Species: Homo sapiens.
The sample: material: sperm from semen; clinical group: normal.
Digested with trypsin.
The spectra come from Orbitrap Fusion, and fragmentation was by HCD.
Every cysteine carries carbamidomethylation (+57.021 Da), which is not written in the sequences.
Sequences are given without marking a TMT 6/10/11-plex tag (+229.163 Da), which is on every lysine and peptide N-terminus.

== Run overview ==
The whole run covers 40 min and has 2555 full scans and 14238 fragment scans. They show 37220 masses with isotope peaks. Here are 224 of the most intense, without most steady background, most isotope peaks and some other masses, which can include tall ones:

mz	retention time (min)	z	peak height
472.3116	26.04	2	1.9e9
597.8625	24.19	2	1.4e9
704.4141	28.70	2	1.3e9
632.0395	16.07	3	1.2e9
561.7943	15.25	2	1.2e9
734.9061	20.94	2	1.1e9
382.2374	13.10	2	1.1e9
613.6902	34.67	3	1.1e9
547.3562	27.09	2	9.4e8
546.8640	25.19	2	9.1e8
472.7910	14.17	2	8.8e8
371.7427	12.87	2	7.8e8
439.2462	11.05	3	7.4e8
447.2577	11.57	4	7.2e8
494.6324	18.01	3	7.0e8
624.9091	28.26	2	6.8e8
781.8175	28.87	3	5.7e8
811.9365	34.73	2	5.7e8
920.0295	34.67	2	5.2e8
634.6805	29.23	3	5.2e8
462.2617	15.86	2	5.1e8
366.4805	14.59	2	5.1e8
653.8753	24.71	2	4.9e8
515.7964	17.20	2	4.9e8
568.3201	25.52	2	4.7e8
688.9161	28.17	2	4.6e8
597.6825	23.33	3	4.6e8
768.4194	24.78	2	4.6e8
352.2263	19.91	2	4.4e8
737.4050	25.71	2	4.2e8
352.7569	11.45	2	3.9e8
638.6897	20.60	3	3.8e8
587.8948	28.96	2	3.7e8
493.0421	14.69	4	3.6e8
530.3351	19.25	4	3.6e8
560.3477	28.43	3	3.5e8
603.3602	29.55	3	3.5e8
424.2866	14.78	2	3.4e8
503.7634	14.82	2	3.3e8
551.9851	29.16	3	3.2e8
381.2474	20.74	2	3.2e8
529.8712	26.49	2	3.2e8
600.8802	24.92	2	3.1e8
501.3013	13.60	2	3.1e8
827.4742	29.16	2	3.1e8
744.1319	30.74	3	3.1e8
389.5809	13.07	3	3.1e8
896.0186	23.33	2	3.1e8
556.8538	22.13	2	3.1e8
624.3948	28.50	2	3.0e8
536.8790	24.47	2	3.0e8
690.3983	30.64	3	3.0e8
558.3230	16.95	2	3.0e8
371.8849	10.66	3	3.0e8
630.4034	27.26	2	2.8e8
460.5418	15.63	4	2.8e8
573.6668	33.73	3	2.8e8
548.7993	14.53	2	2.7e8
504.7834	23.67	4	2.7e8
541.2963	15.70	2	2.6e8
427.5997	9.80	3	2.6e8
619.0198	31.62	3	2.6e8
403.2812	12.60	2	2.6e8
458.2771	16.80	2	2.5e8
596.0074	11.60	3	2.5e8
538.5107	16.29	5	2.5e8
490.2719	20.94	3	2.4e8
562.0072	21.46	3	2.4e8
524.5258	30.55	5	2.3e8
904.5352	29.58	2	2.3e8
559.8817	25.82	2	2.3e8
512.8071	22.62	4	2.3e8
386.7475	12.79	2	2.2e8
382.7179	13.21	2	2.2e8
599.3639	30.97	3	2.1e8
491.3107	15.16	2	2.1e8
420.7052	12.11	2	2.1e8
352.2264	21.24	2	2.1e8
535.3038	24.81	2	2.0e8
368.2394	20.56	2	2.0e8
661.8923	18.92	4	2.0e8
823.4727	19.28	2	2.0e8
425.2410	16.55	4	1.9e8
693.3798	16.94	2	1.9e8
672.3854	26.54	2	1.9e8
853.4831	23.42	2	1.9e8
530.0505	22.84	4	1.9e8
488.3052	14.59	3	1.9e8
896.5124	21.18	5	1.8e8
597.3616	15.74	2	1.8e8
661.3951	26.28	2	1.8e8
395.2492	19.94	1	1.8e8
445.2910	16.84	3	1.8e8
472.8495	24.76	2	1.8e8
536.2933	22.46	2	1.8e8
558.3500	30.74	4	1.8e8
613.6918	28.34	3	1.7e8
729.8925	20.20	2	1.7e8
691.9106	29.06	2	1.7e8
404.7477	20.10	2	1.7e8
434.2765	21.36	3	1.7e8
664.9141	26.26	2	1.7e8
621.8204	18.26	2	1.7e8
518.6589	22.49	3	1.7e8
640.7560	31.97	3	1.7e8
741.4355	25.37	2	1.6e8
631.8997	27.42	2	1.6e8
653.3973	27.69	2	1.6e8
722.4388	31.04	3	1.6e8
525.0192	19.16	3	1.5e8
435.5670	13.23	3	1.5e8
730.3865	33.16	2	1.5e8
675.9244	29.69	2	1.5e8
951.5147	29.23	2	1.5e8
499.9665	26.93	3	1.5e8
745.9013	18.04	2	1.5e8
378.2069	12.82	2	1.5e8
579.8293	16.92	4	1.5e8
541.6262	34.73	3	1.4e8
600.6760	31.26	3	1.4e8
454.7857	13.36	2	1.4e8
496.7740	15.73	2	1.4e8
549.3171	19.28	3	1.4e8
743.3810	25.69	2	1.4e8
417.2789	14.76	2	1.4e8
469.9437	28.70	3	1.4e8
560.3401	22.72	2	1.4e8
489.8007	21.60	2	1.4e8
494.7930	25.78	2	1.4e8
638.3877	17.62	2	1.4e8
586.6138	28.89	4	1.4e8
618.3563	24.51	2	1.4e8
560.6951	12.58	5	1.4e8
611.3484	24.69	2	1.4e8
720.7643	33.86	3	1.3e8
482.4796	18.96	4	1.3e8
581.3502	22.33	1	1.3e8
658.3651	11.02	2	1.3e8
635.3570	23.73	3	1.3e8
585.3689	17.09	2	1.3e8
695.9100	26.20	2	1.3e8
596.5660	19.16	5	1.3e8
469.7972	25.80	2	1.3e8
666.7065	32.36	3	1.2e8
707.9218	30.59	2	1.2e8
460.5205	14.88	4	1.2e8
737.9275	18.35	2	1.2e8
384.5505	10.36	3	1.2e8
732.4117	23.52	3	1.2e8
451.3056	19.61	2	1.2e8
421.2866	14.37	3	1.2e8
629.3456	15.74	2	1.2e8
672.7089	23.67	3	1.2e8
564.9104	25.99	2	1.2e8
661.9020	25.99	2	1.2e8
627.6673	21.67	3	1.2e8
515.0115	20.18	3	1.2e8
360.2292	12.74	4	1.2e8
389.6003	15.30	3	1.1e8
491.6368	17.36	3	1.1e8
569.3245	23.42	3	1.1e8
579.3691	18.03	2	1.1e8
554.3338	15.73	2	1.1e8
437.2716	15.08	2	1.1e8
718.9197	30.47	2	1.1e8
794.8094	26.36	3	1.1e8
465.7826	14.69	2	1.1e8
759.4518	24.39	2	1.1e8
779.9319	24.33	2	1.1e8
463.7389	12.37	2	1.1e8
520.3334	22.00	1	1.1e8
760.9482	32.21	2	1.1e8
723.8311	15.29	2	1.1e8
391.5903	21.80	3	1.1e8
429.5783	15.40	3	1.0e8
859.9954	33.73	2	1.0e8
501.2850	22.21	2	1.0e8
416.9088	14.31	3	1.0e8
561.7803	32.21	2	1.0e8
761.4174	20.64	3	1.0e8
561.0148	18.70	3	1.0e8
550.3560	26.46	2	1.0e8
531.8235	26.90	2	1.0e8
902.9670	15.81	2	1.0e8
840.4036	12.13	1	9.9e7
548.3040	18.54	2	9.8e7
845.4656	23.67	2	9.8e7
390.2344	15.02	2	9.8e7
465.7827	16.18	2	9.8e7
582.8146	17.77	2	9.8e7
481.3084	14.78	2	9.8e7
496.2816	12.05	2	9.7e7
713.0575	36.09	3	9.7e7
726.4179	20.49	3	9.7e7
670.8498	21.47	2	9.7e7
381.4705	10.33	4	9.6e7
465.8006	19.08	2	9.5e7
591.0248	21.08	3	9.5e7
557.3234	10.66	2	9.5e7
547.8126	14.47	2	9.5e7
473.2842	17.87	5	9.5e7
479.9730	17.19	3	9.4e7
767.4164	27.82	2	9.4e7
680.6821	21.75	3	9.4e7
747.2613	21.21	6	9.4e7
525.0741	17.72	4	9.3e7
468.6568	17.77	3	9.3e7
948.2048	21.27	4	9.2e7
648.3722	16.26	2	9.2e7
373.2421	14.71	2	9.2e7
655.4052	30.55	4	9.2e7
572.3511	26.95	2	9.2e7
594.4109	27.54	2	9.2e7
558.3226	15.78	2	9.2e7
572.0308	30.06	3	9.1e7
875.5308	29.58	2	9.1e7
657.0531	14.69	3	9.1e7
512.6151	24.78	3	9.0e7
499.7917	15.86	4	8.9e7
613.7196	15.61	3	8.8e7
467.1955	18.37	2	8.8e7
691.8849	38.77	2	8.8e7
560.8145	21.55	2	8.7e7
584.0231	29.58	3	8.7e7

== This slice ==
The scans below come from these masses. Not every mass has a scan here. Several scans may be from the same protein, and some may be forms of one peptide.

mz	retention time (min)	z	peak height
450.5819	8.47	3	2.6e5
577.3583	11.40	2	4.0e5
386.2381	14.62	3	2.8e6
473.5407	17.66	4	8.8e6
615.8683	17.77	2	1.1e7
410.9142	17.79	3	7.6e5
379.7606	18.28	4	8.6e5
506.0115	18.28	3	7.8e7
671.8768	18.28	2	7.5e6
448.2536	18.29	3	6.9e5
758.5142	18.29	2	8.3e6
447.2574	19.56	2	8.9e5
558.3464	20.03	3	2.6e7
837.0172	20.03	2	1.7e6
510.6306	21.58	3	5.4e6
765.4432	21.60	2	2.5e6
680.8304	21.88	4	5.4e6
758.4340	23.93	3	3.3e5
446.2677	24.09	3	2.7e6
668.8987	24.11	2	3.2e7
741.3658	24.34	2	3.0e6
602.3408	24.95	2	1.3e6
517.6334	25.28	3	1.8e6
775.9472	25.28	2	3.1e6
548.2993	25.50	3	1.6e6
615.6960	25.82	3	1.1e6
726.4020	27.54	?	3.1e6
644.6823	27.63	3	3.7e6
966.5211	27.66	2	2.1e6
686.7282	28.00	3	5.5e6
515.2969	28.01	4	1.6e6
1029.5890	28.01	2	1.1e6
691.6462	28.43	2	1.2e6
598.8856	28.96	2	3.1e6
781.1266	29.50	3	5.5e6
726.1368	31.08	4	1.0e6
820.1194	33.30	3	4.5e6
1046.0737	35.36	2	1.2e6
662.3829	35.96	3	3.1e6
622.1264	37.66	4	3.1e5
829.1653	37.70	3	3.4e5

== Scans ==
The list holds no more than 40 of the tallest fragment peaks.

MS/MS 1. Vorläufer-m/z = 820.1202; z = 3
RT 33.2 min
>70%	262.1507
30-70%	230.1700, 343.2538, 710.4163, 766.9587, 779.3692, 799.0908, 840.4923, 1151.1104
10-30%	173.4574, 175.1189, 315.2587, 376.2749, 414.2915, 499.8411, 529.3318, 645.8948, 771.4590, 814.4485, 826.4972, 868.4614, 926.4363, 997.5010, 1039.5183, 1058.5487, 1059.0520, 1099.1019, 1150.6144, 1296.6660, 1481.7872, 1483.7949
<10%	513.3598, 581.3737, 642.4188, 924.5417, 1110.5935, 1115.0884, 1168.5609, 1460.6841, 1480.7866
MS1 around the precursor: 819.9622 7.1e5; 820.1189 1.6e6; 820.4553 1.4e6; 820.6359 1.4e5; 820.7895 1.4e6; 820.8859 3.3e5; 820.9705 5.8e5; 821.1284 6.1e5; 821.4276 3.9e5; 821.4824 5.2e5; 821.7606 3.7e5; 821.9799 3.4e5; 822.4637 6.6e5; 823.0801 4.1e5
Assigned peaks: y(1) at 175.12, y(2) at 262.15, y(7) at 779.37, y(8) at 926.44, y(9) at 1039.52, y(10) at 1168.56, y(16)++ at 1058.55, b(1) at 343.25, b(2) at 414.29, b(3) at 513.36, b(5)++ at 499.84, b(6)++ at 581.37, b(7)++ at 645.89, b(8)++ at 710.42, b(9)++ at 766.96, b(10)++ at 840.49, b(12)++ at 924.54, b(15)++ at 1099.10, a(1) at 315.26, parent-NH3+++ at 814.45, tag ion at 230.17, y(16)++ 13C at 1059.05
Ranking:
1) LAVQKYEELFPAFSDSR	99%

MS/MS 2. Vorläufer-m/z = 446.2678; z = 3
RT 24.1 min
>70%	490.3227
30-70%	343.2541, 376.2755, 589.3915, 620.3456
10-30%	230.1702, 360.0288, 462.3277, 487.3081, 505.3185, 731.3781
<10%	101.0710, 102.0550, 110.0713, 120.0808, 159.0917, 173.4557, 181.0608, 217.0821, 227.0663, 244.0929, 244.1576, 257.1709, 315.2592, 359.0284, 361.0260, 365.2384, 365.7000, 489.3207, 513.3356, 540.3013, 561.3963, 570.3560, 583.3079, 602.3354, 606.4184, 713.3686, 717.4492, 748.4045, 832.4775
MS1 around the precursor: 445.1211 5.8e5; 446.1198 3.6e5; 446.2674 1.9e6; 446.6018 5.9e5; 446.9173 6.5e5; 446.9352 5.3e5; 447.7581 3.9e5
Assigned peaks: y(1) at 376.28, y(2) at 505.32, y(3) at 620.35, y(4) at 748.40, b(1) at 343.25, b(2) at 490.32, b(3) at 589.39, b(4) at 717.45, b(5) at 832.48, y(2)-H2O at 487.31, y(2)-H2O++ at 244.16, y(3)-H2O at 602.34, y(4)-NH3 at 731.38, y(4)-H2O++ at 365.70, a(1) at 315.26, a(2) at 462.33, a(3) at 561.40, int(QD) at 244.09, Imm-Q at 101.07, Imm-E at 102.06, Imm-F at 120.08, tag ion at 230.17
Ranking:
1) LFVQDEK	99%

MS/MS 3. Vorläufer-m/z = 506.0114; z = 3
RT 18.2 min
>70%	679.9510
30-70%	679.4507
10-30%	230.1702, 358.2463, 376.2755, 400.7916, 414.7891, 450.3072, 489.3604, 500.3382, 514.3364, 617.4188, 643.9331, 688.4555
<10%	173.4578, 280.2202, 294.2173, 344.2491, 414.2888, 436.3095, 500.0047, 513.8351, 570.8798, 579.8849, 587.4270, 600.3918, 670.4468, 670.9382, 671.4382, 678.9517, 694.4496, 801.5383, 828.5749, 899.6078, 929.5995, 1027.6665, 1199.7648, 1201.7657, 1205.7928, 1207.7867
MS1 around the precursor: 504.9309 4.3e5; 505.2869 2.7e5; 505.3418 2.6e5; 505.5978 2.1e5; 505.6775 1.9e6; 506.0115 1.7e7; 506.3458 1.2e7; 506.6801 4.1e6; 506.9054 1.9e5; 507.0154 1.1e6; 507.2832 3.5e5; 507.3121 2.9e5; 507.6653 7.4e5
Assigned peaks: y(1) at 376.28, y(2) at 489.36, y(3) at 617.42, y(4) at 688.46, y(5) at 801.54, y(6) at 929.60, b(1) at 587.43, b(1)++ at 294.22, b(2)++ at 358.25, b(3) at 828.57, b(3)++ at 414.79, b(4) at 899.61, b(4)++ at 450.31, b(5) at 1027.67, b(5)++ at 514.34, b(6)++ at 570.88, y(3)-NH3 at 600.39, y(4)-H2O at 670.45, parent-H2O+++ at 500.00, parent-NH3+++ at 500.34, tag ion at 230.17
Ranking:
1) KQLAQIK	98%

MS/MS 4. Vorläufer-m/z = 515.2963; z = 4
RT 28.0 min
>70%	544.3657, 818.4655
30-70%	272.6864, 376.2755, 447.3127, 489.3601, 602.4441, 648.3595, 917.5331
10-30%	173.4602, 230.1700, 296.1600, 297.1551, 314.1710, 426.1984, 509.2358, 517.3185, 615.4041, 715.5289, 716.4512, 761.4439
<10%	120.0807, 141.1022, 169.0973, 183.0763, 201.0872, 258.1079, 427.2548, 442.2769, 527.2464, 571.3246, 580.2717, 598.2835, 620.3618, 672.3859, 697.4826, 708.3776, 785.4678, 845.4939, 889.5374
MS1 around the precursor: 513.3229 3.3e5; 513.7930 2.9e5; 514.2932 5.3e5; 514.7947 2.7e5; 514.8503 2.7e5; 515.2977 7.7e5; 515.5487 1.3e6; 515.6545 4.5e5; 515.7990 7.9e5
Assigned peaks: y(1) at 376.28, y(2) at 447.31, y(3) at 544.37, y(3)++ at 272.69, y(4) at 615.40, y(5) at 716.45, y(6) at 845.49, y(9)++ at 571.32, b(3) at 517.32, b(4) at 648.36, b(5) at 761.44, b(6) at 818.47, b(7) at 917.53, a(4) at 620.36, a(7) at 889.54, int(PA-CO) at 141.10, int(PA) at 169.10, int(QE) at 258.11, int(PAQ) at 297.16, int(PAQE) at 426.20, int(PAQET) at 527.25, int(PAQETA) at 598.28, tag ion at 230.17
Ranking:
1) LSSMLGVPAQETAPAK	99%

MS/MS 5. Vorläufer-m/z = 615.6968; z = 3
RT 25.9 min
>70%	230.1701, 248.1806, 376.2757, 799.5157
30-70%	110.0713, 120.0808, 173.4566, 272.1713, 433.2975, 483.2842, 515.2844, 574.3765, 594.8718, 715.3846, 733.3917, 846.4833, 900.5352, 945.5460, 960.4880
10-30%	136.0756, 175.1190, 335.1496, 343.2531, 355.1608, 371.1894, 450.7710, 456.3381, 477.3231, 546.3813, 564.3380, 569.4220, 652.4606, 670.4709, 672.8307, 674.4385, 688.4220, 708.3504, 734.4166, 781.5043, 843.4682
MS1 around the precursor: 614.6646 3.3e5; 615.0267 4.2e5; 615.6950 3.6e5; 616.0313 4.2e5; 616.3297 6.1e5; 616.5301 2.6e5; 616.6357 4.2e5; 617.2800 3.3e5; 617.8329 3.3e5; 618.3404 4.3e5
Assigned peaks: y(1) at 376.28, y(2) at 433.30, y(3) at 546.38, y(4) at 674.44, y(6) at 900.54, y(6)++ at 450.77, b(5) at 733.39, b(6) at 846.48, b(7) at 945.55, b(5)-H2O at 715.38, int(PEQ) at 355.16, int(EQI) at 371.19, tag ion at 230.17
Ranking:
1) N(deam)STVTLVPEQIGK	95%

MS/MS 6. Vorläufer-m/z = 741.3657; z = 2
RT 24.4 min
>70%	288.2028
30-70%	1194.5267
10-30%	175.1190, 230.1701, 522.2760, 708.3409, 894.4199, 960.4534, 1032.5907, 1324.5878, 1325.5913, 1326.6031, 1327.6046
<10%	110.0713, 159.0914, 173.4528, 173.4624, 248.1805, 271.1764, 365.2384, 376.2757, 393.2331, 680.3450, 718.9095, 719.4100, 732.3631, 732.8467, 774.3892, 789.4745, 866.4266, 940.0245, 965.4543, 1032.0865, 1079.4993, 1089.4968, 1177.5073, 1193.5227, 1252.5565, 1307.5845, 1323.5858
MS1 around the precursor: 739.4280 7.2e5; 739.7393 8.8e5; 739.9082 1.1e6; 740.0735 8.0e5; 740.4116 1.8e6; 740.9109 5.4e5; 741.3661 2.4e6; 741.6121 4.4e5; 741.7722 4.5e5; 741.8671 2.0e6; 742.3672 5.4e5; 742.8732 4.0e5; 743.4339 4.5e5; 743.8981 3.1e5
Assigned peaks: y(1) at 175.12, y(2) at 288.20, y(6) at 774.39, y(8) at 960.45, y(9) at 1089.50, b(1) at 393.23, b(2) at 522.28, b(4) at 708.34, b(5) at 894.42, b(6) at 965.45, b(7) at 1079.50, b(8) at 1194.53, y(2)-NH3 at 271.18, b(8)-NH3 at 1177.51, a(1) at 365.24, a(4) at 680.35, a(5) at 866.43, parent-H2O++ at 732.36, parent-NH3++ at 732.85, Imm-W at 159.09, tag ion at 230.17
Ranking:
1) YEGEWANDLR	99%

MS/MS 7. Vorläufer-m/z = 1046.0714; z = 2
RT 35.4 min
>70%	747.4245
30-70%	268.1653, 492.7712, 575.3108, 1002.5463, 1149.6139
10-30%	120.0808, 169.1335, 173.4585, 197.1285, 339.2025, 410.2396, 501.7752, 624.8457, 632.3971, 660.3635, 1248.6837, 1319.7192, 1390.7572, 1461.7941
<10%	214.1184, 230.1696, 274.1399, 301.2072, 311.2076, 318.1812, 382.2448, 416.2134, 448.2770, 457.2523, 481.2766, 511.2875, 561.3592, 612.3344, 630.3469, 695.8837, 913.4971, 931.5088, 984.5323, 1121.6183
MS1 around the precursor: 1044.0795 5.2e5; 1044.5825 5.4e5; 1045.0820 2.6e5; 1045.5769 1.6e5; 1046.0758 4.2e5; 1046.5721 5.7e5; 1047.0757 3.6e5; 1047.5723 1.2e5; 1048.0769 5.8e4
Assigned peaks: y(7) at 630.35, b(1) at 301.21, b(2) at 448.28, b(3) at 561.36, b(4) at 632.40, b(5) at 747.42, b(7) at 931.51, b(8) at 1002.55, b(9) at 1149.61, b(10) at 1248.68, b(11) at 1319.72, b(12) at 1390.76, b(13) at 1461.79, y(3)-H2O at 274.14, y(5)-H2O at 416.21, y(7)-H2O at 612.33, b(7)-H2O at 913.50, b(8)-H2O at 984.53, a(9) at 1121.62, int(PV-CO) at 169.13, int(PV) at 197.13, int(AAA) at 214.12, int(APV) at 268.17, int(AFV) at 318.18, int(AAPV) at 339.20, int(PVAAA) at 410.24, int(PVAAAT) at 511.29, Imm-F at 120.08, tag ion at 230.17
Ranking:
1) AFLADPSAFVAAAPVAAATT	99%

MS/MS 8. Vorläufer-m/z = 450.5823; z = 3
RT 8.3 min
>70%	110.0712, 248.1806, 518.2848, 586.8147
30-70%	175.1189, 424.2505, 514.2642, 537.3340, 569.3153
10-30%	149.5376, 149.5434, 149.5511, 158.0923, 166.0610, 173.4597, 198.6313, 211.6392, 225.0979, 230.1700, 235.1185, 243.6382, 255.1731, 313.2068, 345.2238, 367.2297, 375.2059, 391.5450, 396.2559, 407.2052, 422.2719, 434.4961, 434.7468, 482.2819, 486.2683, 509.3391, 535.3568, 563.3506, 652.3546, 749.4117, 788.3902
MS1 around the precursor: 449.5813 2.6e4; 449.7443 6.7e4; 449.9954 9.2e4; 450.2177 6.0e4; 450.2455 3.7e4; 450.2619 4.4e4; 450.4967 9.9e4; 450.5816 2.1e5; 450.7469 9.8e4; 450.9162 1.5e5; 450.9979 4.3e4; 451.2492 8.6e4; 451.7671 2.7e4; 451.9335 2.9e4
Assigned peaks: y(1) at 175.12, y(3) at 345.22, y(4) at 482.28, y(5) at 569.32, y(7)++ at 407.21, b(1) at 367.23, b(2) at 424.25, b(3) at 537.33, y(1)-NH3 at 158.09, y(6)-CH4SO at 652.35, y(7)-CH4SO++ at 375.21, a(2) at 396.26, a(3) at 509.34, Imm-H at 110.07, tag ion at 230.17
Ranking:
1) HGIPM(ox)SHVAR	99%

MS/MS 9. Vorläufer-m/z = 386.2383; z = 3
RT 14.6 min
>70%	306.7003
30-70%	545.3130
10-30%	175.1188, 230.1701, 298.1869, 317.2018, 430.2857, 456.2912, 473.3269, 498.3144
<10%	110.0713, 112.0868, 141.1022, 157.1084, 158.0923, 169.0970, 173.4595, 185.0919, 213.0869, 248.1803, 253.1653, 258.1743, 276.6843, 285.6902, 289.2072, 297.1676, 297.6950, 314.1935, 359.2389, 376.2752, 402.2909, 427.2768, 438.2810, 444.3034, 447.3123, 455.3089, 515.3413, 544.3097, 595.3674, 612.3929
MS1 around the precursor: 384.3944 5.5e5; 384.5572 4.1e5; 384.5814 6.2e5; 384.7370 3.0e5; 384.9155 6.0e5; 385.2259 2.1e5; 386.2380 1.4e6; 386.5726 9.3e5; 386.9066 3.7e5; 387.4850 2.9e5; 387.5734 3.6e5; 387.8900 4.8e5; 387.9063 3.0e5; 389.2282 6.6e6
Assigned peaks: y(1) at 175.12, y(3) at 444.30, y(4) at 515.34, y(4)++ at 258.17, y(5) at 612.39, y(5)++ at 306.70, b(1) at 317.20, b(2) at 430.29, b(3) at 545.31, y(1)-H2O at 157.11, y(1)-NH3 at 158.09, y(2)-NH3 at 314.19, y(3)-NH3 at 427.28, y(4)-NH3 at 498.31, y(5)-NH3 at 595.37, y(5)-NH3++ at 298.19, a(1) at 289.21, a(2) at 402.29, int(PA-CO) at 141.10, int(PA) at 169.10, int(DP-CO) at 185.09, int(DP) at 213.09, int(PALR) at 438.28, Imm-R-NH3 at 112.09, tag ion at 230.17
Ranking:
1) SIDPALRR	99%

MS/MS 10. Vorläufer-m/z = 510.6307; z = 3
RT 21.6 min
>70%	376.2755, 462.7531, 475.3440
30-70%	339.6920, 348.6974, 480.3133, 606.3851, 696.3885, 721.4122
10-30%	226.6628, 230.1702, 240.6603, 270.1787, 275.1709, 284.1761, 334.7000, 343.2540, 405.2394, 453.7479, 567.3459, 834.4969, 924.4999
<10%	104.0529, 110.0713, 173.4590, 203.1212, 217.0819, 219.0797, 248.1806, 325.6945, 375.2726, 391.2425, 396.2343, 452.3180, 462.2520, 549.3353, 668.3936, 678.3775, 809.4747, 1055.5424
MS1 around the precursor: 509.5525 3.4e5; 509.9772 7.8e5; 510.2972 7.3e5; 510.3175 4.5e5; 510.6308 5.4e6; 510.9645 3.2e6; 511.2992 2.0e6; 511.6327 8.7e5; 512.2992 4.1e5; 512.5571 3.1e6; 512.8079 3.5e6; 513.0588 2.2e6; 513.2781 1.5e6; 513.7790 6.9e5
Assigned peaks: y(1) at 376.28, y(2) at 475.34, y(3) at 606.39, y(4) at 721.41, y(5) at 834.50, b(1) at 343.25, b(2) at 480.31, b(2)++ at 240.66, b(3) at 567.35, b(3)++ at 284.18, b(4) at 696.39, b(4)++ at 348.70, b(5) at 809.47, b(5)++ at 405.24, b(6) at 924.50, b(6)++ at 462.75, b(7) at 1055.54, b(3)-H2O at 549.34, b(3)-H2O++ at 275.17, b(4)-H2O at 678.38, b(4)-H2O++ at 339.69, b(5)-H2O++ at 396.23, b(6)-H2O++ at 453.75, a(2) at 452.32, a(4) at 668.39, int(SE) at 217.08, Imm-M at 104.05, Imm-H at 110.07, tag ion at 230.17
Ranking:
1) LHSELDMVK	99%

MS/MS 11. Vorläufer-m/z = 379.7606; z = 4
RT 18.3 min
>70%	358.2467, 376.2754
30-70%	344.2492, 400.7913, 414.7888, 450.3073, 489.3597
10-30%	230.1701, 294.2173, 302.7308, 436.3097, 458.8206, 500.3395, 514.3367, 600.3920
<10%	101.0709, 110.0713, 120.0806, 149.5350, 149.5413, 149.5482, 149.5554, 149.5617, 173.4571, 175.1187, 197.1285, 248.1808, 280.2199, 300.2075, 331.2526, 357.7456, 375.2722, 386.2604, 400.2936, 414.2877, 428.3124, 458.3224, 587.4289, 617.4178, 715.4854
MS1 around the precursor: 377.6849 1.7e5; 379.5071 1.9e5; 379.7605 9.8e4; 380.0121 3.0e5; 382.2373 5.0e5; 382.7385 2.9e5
Same neutral mass as scan 3, in a different charge state and at about the same time. Recurring here: scan 3's b(1)++, b(2)++, b(3)++, b(4)++, b(5)++, y(1), y(2) and y(3).
Assigned peaks: y(1) at 376.28, y(2) at 489.36, y(3) at 617.42, b(1) at 587.43, b(1)++ at 294.22, b(2) at 715.49, b(2)++ at 358.25, b(3)++ at 414.79, b(4)++ at 450.31, b(5)++ at 514.34, y(3)-NH3 at 600.39, Imm-Q at 101.07, tag ion at 230.17
Ranking:
1) KQLAQIK	95%

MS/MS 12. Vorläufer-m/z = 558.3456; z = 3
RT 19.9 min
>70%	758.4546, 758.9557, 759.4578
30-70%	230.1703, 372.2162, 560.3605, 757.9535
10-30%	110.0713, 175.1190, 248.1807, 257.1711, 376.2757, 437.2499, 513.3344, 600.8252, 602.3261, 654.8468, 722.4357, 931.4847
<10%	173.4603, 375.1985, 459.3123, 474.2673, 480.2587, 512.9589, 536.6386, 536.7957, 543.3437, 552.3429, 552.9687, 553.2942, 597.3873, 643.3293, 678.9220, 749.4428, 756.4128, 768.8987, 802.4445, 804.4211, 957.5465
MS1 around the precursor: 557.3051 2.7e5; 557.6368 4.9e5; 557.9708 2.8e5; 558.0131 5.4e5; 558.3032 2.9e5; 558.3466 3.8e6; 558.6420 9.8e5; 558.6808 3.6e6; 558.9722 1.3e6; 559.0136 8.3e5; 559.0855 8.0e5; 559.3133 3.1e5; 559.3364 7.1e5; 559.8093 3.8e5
Assigned peaks: y(1) at 376.28, y(3) at 560.36, y(4)++ at 459.31, y(6)++ at 597.39, y(7)++ at 678.92, b(3) at 643.33, b(4) at 756.41, parent-H2O+++ at 552.34, tag ion at 230.17
Ranking:
1) SYYLKPSK	99%

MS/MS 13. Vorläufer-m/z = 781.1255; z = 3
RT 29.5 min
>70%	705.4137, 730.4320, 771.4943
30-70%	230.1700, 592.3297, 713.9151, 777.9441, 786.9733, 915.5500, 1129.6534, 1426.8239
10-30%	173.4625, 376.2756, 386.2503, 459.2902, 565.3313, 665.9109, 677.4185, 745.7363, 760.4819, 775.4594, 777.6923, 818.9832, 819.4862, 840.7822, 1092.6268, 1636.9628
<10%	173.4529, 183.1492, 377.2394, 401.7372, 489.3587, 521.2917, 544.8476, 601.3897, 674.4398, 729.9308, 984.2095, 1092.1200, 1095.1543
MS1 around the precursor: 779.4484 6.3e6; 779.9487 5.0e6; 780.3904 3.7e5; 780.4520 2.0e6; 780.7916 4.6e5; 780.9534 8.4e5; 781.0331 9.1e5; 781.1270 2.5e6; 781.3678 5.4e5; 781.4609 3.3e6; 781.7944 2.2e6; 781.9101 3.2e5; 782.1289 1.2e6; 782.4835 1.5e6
Assigned peaks: y(6)++ at 459.29, y(8) at 1129.65, y(8)++ at 565.33, y(11) at 1426.82, y(11)++ at 713.92, y(13) at 1636.96, y(13)++ at 818.98, b(1) at 377.24, b(3) at 521.29, b(4) at 592.33, b(5) at 705.41, b(7) at 915.55, a(5) at 677.42, tag ion at 230.17, y(13)++ 13C at 819.49
Ranking:
1) FGSAIPIPSLPDKQVTGR	90%

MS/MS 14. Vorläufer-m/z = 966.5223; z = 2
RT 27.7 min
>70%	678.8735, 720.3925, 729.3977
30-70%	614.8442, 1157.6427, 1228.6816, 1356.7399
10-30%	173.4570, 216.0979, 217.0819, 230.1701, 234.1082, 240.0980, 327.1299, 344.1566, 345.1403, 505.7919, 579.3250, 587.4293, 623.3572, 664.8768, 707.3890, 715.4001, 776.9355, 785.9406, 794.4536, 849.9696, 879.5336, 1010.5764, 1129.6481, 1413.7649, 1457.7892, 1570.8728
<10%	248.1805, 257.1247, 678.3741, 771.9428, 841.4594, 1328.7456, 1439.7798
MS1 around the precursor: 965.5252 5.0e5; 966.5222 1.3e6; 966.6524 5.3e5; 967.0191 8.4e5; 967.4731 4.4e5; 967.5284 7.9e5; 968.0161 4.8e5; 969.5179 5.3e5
Assigned peaks: y(2) at 234.11, b(1) at 587.43, b(3) at 879.53, b(4) at 1010.58, b(5) at 1157.64, b(6) at 1228.68, b(6)++ at 614.84, b(7) at 1356.74, b(7)++ at 678.87, b(8) at 1457.79, b(8)++ at 729.40, b(9) at 1570.87, b(9)++ at 785.94, b(10)++ at 849.97, y(2)-H2O at 216.10, y(2)-NH3 at 217.08, y(3)-H2O at 344.16, y(3)-NH3 at 345.14, b(8)-H2O at 1439.78, b(8)-H2O++ at 720.39, b(9)-H2O++ at 776.94, b(10)-NH3++ at 841.46, a(5) at 1129.65, a(7) at 1328.75, int(QQ) at 257.12, tag ion at 230.17
Ranking:
1) KYEMFAQTLQQS	99%

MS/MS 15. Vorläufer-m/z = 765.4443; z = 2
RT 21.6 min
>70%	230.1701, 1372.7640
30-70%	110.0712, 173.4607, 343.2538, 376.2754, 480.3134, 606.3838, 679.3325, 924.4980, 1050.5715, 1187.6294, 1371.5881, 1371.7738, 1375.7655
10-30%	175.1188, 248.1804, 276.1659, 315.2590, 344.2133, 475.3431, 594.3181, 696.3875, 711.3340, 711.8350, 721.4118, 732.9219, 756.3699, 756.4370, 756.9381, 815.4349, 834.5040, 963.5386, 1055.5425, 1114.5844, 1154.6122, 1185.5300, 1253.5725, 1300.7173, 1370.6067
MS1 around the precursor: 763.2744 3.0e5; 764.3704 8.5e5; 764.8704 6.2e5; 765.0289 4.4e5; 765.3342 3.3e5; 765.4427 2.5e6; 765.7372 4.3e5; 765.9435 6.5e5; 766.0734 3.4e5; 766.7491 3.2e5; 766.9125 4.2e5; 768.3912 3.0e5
Same neutral mass as scan 10, in a different charge state and at about the same time. Shared peaks include scan 10's b(4), b(6), b(7), y(1), y(2), y(3), y(4) and y(5).
Assigned peaks: y(1) at 376.28, y(2) at 475.34, y(3) at 606.38, y(4) at 721.41, y(5) at 834.50, y(6) at 963.54, y(7) at 1050.57, y(8) at 1187.63, y(8)++ at 594.32, b(1) at 343.25, b(2) at 480.31, b(4) at 696.39, b(6) at 924.50, b(7) at 1055.54, b(8) at 1154.61, a(1) at 315.26, parent-H2O++ at 756.44, Imm-H at 110.07, tag ion at 230.17, parent-H2O++ 13C at 756.94
Ranking:
1) LHSELDMVK	99%

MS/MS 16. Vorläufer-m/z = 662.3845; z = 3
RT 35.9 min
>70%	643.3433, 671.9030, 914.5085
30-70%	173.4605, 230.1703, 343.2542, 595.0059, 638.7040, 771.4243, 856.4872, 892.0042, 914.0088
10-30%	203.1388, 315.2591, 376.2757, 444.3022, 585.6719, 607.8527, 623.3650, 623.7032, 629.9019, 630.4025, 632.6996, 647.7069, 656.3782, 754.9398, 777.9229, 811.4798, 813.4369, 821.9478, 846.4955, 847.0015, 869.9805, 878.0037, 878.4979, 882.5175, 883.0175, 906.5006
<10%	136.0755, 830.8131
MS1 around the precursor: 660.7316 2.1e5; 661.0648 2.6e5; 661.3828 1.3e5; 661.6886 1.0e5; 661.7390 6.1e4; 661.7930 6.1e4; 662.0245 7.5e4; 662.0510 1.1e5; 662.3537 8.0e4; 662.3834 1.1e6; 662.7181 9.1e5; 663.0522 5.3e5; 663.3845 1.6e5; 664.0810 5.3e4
Assigned peaks: nothing assigned
Ranking: none found

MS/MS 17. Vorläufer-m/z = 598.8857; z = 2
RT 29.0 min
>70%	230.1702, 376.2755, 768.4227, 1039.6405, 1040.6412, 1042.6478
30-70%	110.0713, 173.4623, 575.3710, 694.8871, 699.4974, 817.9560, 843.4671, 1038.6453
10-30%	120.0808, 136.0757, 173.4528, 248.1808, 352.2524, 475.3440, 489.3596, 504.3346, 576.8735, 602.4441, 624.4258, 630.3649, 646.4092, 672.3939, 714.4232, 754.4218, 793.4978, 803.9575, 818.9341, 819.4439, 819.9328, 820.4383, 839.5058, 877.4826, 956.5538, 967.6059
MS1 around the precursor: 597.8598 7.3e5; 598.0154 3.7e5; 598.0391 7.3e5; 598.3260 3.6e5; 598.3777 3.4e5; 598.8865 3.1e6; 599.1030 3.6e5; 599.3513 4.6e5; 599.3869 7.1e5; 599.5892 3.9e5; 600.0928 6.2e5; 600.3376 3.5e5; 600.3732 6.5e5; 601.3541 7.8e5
Assigned peaks: nothing assigned
Ranking: not identified

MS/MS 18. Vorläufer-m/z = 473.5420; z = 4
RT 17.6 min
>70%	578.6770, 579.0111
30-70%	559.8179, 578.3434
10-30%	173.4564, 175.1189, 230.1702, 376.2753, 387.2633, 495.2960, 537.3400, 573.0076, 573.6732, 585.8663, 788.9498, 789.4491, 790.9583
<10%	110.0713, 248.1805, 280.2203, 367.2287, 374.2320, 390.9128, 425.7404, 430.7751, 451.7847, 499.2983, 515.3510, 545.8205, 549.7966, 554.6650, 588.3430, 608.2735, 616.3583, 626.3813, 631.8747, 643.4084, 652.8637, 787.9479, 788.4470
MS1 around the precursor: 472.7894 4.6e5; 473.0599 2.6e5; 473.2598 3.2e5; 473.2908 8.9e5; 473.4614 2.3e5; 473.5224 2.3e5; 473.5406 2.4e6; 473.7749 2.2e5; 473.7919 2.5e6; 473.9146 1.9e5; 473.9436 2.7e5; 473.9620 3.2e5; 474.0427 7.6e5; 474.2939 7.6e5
Assigned peaks: y(1) at 175.12, y(4)++ at 387.26, y(5)++ at 451.78, y(8)++ at 652.86, b(2)++ at 374.23, b(3)++ at 430.78, b(4)++ at 495.30, b(5)++ at 559.82, b(6)++ at 616.36, y(2)-NH3 at 515.35, y(3)-NH3 at 643.41, tag ion at 230.17
Ranking:
1) KCLEELQKR	99%

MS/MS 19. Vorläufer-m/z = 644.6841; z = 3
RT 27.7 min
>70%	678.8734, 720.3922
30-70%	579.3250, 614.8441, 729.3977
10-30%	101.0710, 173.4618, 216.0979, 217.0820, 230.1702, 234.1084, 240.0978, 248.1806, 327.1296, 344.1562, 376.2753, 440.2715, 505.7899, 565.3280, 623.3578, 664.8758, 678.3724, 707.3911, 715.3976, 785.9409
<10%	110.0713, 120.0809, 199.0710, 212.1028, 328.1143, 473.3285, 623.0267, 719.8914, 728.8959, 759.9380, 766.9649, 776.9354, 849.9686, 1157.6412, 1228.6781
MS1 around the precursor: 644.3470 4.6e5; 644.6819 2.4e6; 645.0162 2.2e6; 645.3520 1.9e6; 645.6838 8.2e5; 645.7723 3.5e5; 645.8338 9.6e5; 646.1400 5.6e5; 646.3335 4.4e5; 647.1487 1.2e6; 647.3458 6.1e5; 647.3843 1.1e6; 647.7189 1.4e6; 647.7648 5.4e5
The same neutral mass as scan 14, at another charge and at about the same time. Recurring here: that scan's b(5), b(6), b(6)++, b(7)++, b(8)++, b(9)++, b(10)++ and y(2).
Assigned peaks: y(2) at 234.11, b(3)++ at 440.27, b(4)++ at 505.79, b(5) at 1157.64, b(5)++ at 579.33, b(6) at 1228.68, b(6)++ at 614.84, b(7)++ at 678.87, b(8)++ at 729.40, b(9)++ at 785.94, b(10)++ at 849.97, y(2)-H2O at 216.10, y(2)-NH3 at 217.08, y(3)-H2O at 344.16, b(8)-H2O++ at 720.39, b(9)-H2O++ at 776.94, Imm-Q at 101.07, Imm-F at 120.08, tag ion at 230.17
Ranking:
1) KYEMFAQTLQQS	99%

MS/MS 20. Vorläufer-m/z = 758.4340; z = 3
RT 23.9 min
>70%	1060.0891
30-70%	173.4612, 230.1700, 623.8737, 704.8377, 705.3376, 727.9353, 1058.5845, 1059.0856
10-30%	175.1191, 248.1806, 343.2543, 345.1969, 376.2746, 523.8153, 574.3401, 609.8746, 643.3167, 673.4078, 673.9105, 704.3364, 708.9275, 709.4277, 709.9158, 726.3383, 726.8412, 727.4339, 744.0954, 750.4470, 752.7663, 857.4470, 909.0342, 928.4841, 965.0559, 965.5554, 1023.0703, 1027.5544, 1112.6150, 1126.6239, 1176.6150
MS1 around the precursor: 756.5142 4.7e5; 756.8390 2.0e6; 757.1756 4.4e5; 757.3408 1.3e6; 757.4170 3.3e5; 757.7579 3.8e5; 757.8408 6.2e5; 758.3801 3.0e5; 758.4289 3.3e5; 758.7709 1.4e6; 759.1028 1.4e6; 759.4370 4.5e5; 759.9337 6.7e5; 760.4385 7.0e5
Assigned peaks: y(1) at 175.12, y(6) at 643.32, y(8) at 857.45, y(9) at 928.48, y(10) at 1027.55, y(11) at 1126.62, y(17)++ at 965.06, b(1) at 345.20, b(6)++ at 523.82, b(7)++ at 574.34, b(8)++ at 623.87, b(9)++ at 673.41, b(10)++ at 708.93, b(11)-H2O++ at 750.45, tag ion at 230.17, b(9)++ 13C at 673.91, b(10)++ 13C at 709.43, y(17)++ 13C at 965.56
Ranking:
1) DSGKVTTVVATLGQGPER	90%

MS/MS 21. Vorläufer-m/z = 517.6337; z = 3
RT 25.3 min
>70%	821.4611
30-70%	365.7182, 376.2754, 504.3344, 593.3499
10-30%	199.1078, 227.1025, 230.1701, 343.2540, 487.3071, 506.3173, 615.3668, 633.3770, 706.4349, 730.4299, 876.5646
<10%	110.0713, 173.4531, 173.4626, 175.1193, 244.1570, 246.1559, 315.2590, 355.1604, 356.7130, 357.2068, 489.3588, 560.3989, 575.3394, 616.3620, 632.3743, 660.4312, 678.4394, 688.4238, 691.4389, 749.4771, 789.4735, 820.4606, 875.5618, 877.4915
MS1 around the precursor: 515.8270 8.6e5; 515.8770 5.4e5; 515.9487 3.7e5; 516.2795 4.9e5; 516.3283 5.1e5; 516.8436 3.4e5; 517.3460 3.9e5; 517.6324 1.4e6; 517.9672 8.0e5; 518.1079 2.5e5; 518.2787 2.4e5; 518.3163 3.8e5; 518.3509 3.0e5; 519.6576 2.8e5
Assigned peaks: y(1) at 376.28, y(2) at 504.33, y(3) at 633.38, y(4) at 730.43, y(4)++ at 365.72, b(1) at 343.25, b(2) at 506.32, b(3) at 593.35, b(4) at 706.43, b(5) at 821.46, y(2)-NH3 at 487.31, y(2)-NH3++ at 244.16, y(3)-H2O at 615.37, y(4)-H2O++ at 356.71, y(4)-NH3++ at 357.21, b(3)-H2O at 575.34, b(4)-H2O at 688.42, a(1) at 315.26, a(4) at 678.44, int(PE-CO) at 199.11, int(PE) at 227.10, int(PEQ) at 355.16, tag ion at 230.17
Ranking:
1) LYSLDPEQK	99%

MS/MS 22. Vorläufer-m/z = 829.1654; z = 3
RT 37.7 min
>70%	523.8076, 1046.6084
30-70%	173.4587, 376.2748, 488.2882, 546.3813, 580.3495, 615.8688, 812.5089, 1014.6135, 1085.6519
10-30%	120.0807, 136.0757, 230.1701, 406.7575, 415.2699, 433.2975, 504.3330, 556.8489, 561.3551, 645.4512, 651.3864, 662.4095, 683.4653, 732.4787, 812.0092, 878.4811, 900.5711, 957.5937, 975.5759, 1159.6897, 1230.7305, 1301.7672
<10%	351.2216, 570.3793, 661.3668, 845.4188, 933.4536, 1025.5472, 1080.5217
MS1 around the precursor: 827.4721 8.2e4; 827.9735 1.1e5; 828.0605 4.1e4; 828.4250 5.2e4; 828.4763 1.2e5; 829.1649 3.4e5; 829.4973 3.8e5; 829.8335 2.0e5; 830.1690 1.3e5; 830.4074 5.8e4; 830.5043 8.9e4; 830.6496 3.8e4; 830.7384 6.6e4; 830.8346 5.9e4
Assigned peaks: y(1) at 376.27, y(3) at 546.38, y(4) at 645.45, y(5) at 732.48, y(6)++ at 415.27, y(7) at 900.57, y(8) at 957.59, y(9) at 1014.61, y(10) at 1085.65, b(3) at 570.38, b(4) at 683.47, b(5) at 812.51, b(6) at 975.58, b(7) at 1046.61, b(8) at 1159.69, b(9) at 1230.73, b(10) at 1301.77, y(6)-NH3++ at 406.76, Imm-Y at 136.08, tag ion at 230.17
Ranking:
1) LVQIEYALAAVAGGAPSVGIK	98%

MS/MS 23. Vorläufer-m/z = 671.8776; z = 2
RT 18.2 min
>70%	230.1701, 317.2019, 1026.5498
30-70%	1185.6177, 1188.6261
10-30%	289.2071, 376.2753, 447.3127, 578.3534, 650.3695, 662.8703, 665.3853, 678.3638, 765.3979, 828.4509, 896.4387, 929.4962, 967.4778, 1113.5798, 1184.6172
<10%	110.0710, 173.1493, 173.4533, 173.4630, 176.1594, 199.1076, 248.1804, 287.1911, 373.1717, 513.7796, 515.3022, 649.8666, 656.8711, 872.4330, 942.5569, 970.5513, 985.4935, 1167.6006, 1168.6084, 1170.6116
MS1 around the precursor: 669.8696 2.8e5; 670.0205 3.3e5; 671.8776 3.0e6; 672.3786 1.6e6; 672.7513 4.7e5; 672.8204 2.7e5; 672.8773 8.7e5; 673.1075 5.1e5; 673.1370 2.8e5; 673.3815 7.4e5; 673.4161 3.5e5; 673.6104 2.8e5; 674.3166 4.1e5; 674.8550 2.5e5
Assigned peaks: y(1) at 376.28, y(2) at 447.31, y(3) at 578.35, y(4) at 665.39, y(5) at 828.45, y(6) at 929.50, y(7) at 1026.55, y(7)++ at 513.78, b(1) at 317.20, b(3) at 515.30, b(4) at 678.36, b(5) at 765.40, b(6) at 896.44, b(7) at 967.48, a(1) at 289.21, a(4) at 650.37, parent-H2O++ at 662.87, int(PT) at 199.11, tag ion at 230.17
Ranking:
1) SPTYSMAK	99%

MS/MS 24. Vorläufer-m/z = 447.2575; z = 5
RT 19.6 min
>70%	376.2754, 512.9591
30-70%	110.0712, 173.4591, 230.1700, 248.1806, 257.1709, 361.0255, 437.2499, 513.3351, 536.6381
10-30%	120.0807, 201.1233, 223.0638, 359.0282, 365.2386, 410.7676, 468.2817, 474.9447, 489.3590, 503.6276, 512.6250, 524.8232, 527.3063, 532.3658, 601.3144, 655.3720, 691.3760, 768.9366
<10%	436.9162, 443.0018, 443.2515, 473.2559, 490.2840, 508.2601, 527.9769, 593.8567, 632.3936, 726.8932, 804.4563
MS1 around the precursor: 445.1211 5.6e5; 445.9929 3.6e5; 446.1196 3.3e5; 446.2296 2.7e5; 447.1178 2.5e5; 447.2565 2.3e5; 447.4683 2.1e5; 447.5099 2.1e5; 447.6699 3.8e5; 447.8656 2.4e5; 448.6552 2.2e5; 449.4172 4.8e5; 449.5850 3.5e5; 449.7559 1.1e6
Assigned peaks: nothing assigned
Ranking: no confident match

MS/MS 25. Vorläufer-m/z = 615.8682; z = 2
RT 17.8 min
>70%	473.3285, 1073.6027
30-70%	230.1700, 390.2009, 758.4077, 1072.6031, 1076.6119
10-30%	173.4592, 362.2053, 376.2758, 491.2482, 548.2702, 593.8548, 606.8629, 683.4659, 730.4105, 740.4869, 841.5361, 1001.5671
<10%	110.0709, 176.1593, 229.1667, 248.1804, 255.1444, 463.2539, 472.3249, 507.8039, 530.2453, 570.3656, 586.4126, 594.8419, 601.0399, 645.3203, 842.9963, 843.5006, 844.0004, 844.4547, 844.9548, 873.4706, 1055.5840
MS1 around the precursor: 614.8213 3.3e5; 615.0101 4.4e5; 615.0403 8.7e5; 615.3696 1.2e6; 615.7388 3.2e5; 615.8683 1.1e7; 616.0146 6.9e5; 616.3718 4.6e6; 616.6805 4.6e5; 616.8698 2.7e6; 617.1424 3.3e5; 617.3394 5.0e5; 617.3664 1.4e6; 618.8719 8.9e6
Assigned peaks: y(1) at 376.28, y(2) at 473.33, y(3) at 586.41, y(4) at 683.47, y(5) at 740.49, y(6) at 841.54, b(1) at 390.20, b(2) at 491.25, b(3) at 548.27, b(4) at 645.32, b(5) at 758.41, a(1) at 362.21, a(2) at 463.25, a(5) at 730.41, parent-H2O++ at 606.86, tag ion at 230.17
Ranking:
1) CTGPLPK	99%

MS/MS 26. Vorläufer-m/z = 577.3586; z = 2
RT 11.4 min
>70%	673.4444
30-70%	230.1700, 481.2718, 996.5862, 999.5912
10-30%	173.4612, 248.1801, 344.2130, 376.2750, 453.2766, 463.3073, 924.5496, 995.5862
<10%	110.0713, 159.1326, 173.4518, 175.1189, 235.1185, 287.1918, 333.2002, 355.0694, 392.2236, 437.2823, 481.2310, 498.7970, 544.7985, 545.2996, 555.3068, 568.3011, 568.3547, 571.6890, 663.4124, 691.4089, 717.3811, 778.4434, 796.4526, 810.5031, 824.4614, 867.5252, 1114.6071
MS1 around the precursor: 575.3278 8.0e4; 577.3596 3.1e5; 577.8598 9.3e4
Assigned peaks: y(1) at 376.28, y(2) at 463.31, y(4) at 673.44, y(5) at 810.50, y(6) at 867.53, b(1) at 287.19, b(2) at 344.21, b(3) at 481.27, b(5) at 691.41, b(6) at 778.44, a(3) at 453.28, a(5) at 663.41, parent-H2O++ at 568.35, int(HP) at 235.12, Imm-H at 110.07, tag ion at 230.17
Ranking:
1) GGHPLSK	98%

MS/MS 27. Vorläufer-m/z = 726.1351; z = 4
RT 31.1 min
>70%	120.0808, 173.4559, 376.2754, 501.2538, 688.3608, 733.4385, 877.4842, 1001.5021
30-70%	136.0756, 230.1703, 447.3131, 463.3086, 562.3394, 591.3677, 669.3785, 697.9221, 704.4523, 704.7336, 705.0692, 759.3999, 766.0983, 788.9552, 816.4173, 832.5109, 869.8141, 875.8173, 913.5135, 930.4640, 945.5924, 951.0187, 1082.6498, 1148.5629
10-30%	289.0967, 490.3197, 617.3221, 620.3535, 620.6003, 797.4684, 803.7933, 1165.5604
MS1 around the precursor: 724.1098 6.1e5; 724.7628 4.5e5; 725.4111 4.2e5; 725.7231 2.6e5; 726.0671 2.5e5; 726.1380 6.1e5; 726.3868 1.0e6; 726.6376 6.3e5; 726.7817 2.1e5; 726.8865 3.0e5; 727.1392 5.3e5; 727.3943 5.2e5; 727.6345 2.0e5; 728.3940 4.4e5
Assigned peaks: y(1) at 376.28, y(2) at 463.31, y(3) at 591.37, y(4) at 704.45, y(5) at 832.51, y(6) at 945.59, y(7) at 1082.65, y(10)++ at 697.92, y(11)++ at 733.44, y(12)++ at 797.47, y(13)++ at 877.48, y(14)++ at 951.02, b(3) at 617.32, b(4) at 688.36, b(5) at 759.40, b(6) at 816.42, b(7) at 930.46, b(8) at 1001.50, b(9) at 1148.56, y(12)-NH3++ at 788.96, int(CQ) at 289.10, Imm-F at 120.08, tag ion at 230.17
Ranking:
1) NWSAAGNAFCQAAQLHLQLQSK	99%

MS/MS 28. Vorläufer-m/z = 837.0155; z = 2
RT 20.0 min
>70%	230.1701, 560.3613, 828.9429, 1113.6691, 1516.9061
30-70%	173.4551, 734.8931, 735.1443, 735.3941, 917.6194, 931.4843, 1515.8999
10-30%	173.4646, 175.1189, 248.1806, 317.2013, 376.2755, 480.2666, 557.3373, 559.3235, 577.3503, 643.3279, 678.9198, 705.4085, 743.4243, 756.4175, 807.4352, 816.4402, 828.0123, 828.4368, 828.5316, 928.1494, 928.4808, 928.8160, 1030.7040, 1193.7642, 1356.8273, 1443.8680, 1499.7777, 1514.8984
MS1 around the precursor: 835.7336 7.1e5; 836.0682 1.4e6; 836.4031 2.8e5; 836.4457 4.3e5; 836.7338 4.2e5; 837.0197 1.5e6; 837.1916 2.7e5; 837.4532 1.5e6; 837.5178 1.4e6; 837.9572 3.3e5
The same neutral mass as scan 12, in a different charge state and at about the same time. The peaks in common include scan 12's b(3), b(4), y(1), y(3) and y(7)++.
Assigned peaks: y(1) at 376.28, y(3) at 560.36, y(4) at 917.62, y(5) at 1030.70, y(6) at 1193.76, y(7) at 1356.83, y(7)++ at 678.92, b(1) at 317.20, b(2) at 480.27, b(3) at 643.33, b(4) at 756.42, b(5) at 1113.67, b(5)++ at 557.34, parent-H2O++ at 828.01, tag ion at 230.17
Ranking:
1) SYYLKPSK	99%

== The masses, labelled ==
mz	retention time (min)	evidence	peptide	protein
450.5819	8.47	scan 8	HGIPM(ox)SHVAR	ACP1
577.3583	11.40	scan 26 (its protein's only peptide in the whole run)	GGHPLSK	CCS (rests on one peptide)
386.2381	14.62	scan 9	SIDPALRR	VCP (or a close relative)
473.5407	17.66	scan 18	KCLEELQKR	PSMB2
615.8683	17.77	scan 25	CTGPLPK	SNX9
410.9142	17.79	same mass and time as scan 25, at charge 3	CTGPLPK	SNX9
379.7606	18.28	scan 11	KQLAQIK	VCP (or a close relative)
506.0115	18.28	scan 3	KQLAQIK	VCP (or a close relative)
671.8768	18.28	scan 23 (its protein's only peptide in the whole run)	SPTYSMAK	CIMAP1C (rests on one peptide)
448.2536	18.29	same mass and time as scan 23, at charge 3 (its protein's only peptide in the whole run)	SPTYSMAK	CIMAP1C (rests on one peptide)
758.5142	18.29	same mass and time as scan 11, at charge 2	KQLAQIK	VCP (or a close relative)
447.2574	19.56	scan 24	unassigned	-
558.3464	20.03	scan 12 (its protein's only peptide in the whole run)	SYYLKPSK	NIPSNAP3A (rests on one peptide)
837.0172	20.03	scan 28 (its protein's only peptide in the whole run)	SYYLKPSK	NIPSNAP3A (rests on one peptide)
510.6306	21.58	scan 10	LHSELDMVK	TOM1L1
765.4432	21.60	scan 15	LHSELDMVK	TOM1L1
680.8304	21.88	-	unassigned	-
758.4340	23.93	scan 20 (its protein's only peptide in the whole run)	DSGKVTTVVATLGQGPER	GSK3A (rests on one peptide)
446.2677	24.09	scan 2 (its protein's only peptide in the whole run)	LFVQDEK	DPP3 (rests on one peptide)
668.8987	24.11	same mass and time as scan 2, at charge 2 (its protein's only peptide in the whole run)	LFVQDEK	DPP3 (rests on one peptide)
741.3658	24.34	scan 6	YEGEWANDLR	RSPH1
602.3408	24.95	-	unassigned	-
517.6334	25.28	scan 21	LYSLDPEQK	AP3B1
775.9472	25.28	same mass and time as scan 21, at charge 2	LYSLDPEQK	AP3B1
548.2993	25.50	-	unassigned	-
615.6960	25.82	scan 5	N(deam)STVTLVPEQIGK	TOM1L1
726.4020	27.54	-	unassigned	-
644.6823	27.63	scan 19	KYEMFAQTLQQS	VCP
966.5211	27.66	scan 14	KYEMFAQTLQQS	VCP
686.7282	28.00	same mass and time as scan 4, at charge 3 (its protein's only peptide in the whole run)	LSSMLGVPAQETAPAK	THTPA (rests on one peptide)
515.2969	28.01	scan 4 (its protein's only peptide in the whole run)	LSSMLGVPAQETAPAK	THTPA (rests on one peptide)
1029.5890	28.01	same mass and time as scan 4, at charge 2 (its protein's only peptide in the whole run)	LSSMLGVPAQETAPAK	THTPA (rests on one peptide)
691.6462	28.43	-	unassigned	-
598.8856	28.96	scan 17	unassigned	-
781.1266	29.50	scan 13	FGSAIPIPSLPDKQVTGR	SNX9
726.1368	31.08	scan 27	NWSAAGNAFCQAAQLHLQLQSK	NAPA
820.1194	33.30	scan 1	LAVQKYEELFPAFSDSR	NAPA
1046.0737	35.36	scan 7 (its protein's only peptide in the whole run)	AFLADPSAFVAAAPVAAATT	RPLP0 (rests on one peptide)
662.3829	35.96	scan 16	unassigned	-
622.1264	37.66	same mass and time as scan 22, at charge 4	LVQIEYALAAVAGGAPSVGIK	PSMA2
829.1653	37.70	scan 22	LVQIEYALAAVAGGAPSVGIK	PSMA2

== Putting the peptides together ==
- Scans 1 and 27: 2 peptides of Alpha-soluble NSF attachment protein (NAPA, P54920). These scans cover residues 57-78 and 223-239 of its 295 residues.
- Scans 3, 9, 11, 14 and 19: 3 peptides of Transitional endoplasmic reticulum ATPase (VCP, P55072). These scans cover residues 211-217, 352-359 and 754-765 of its 806 residues. 2 of the peptides could also come from a close relative.
- Scans 5, 10 and 15: 2 peptides of TOM1-like protein 1 (TOM1L1, O75674). These scans cover residues 192-213 of its 476 residues.
- Scans 13 and 25: 2 peptides of Sorting nexin-9 (SNX9, Q9Y5X1). These scans cover residues 301-318 and 427-433 of its 595 residues.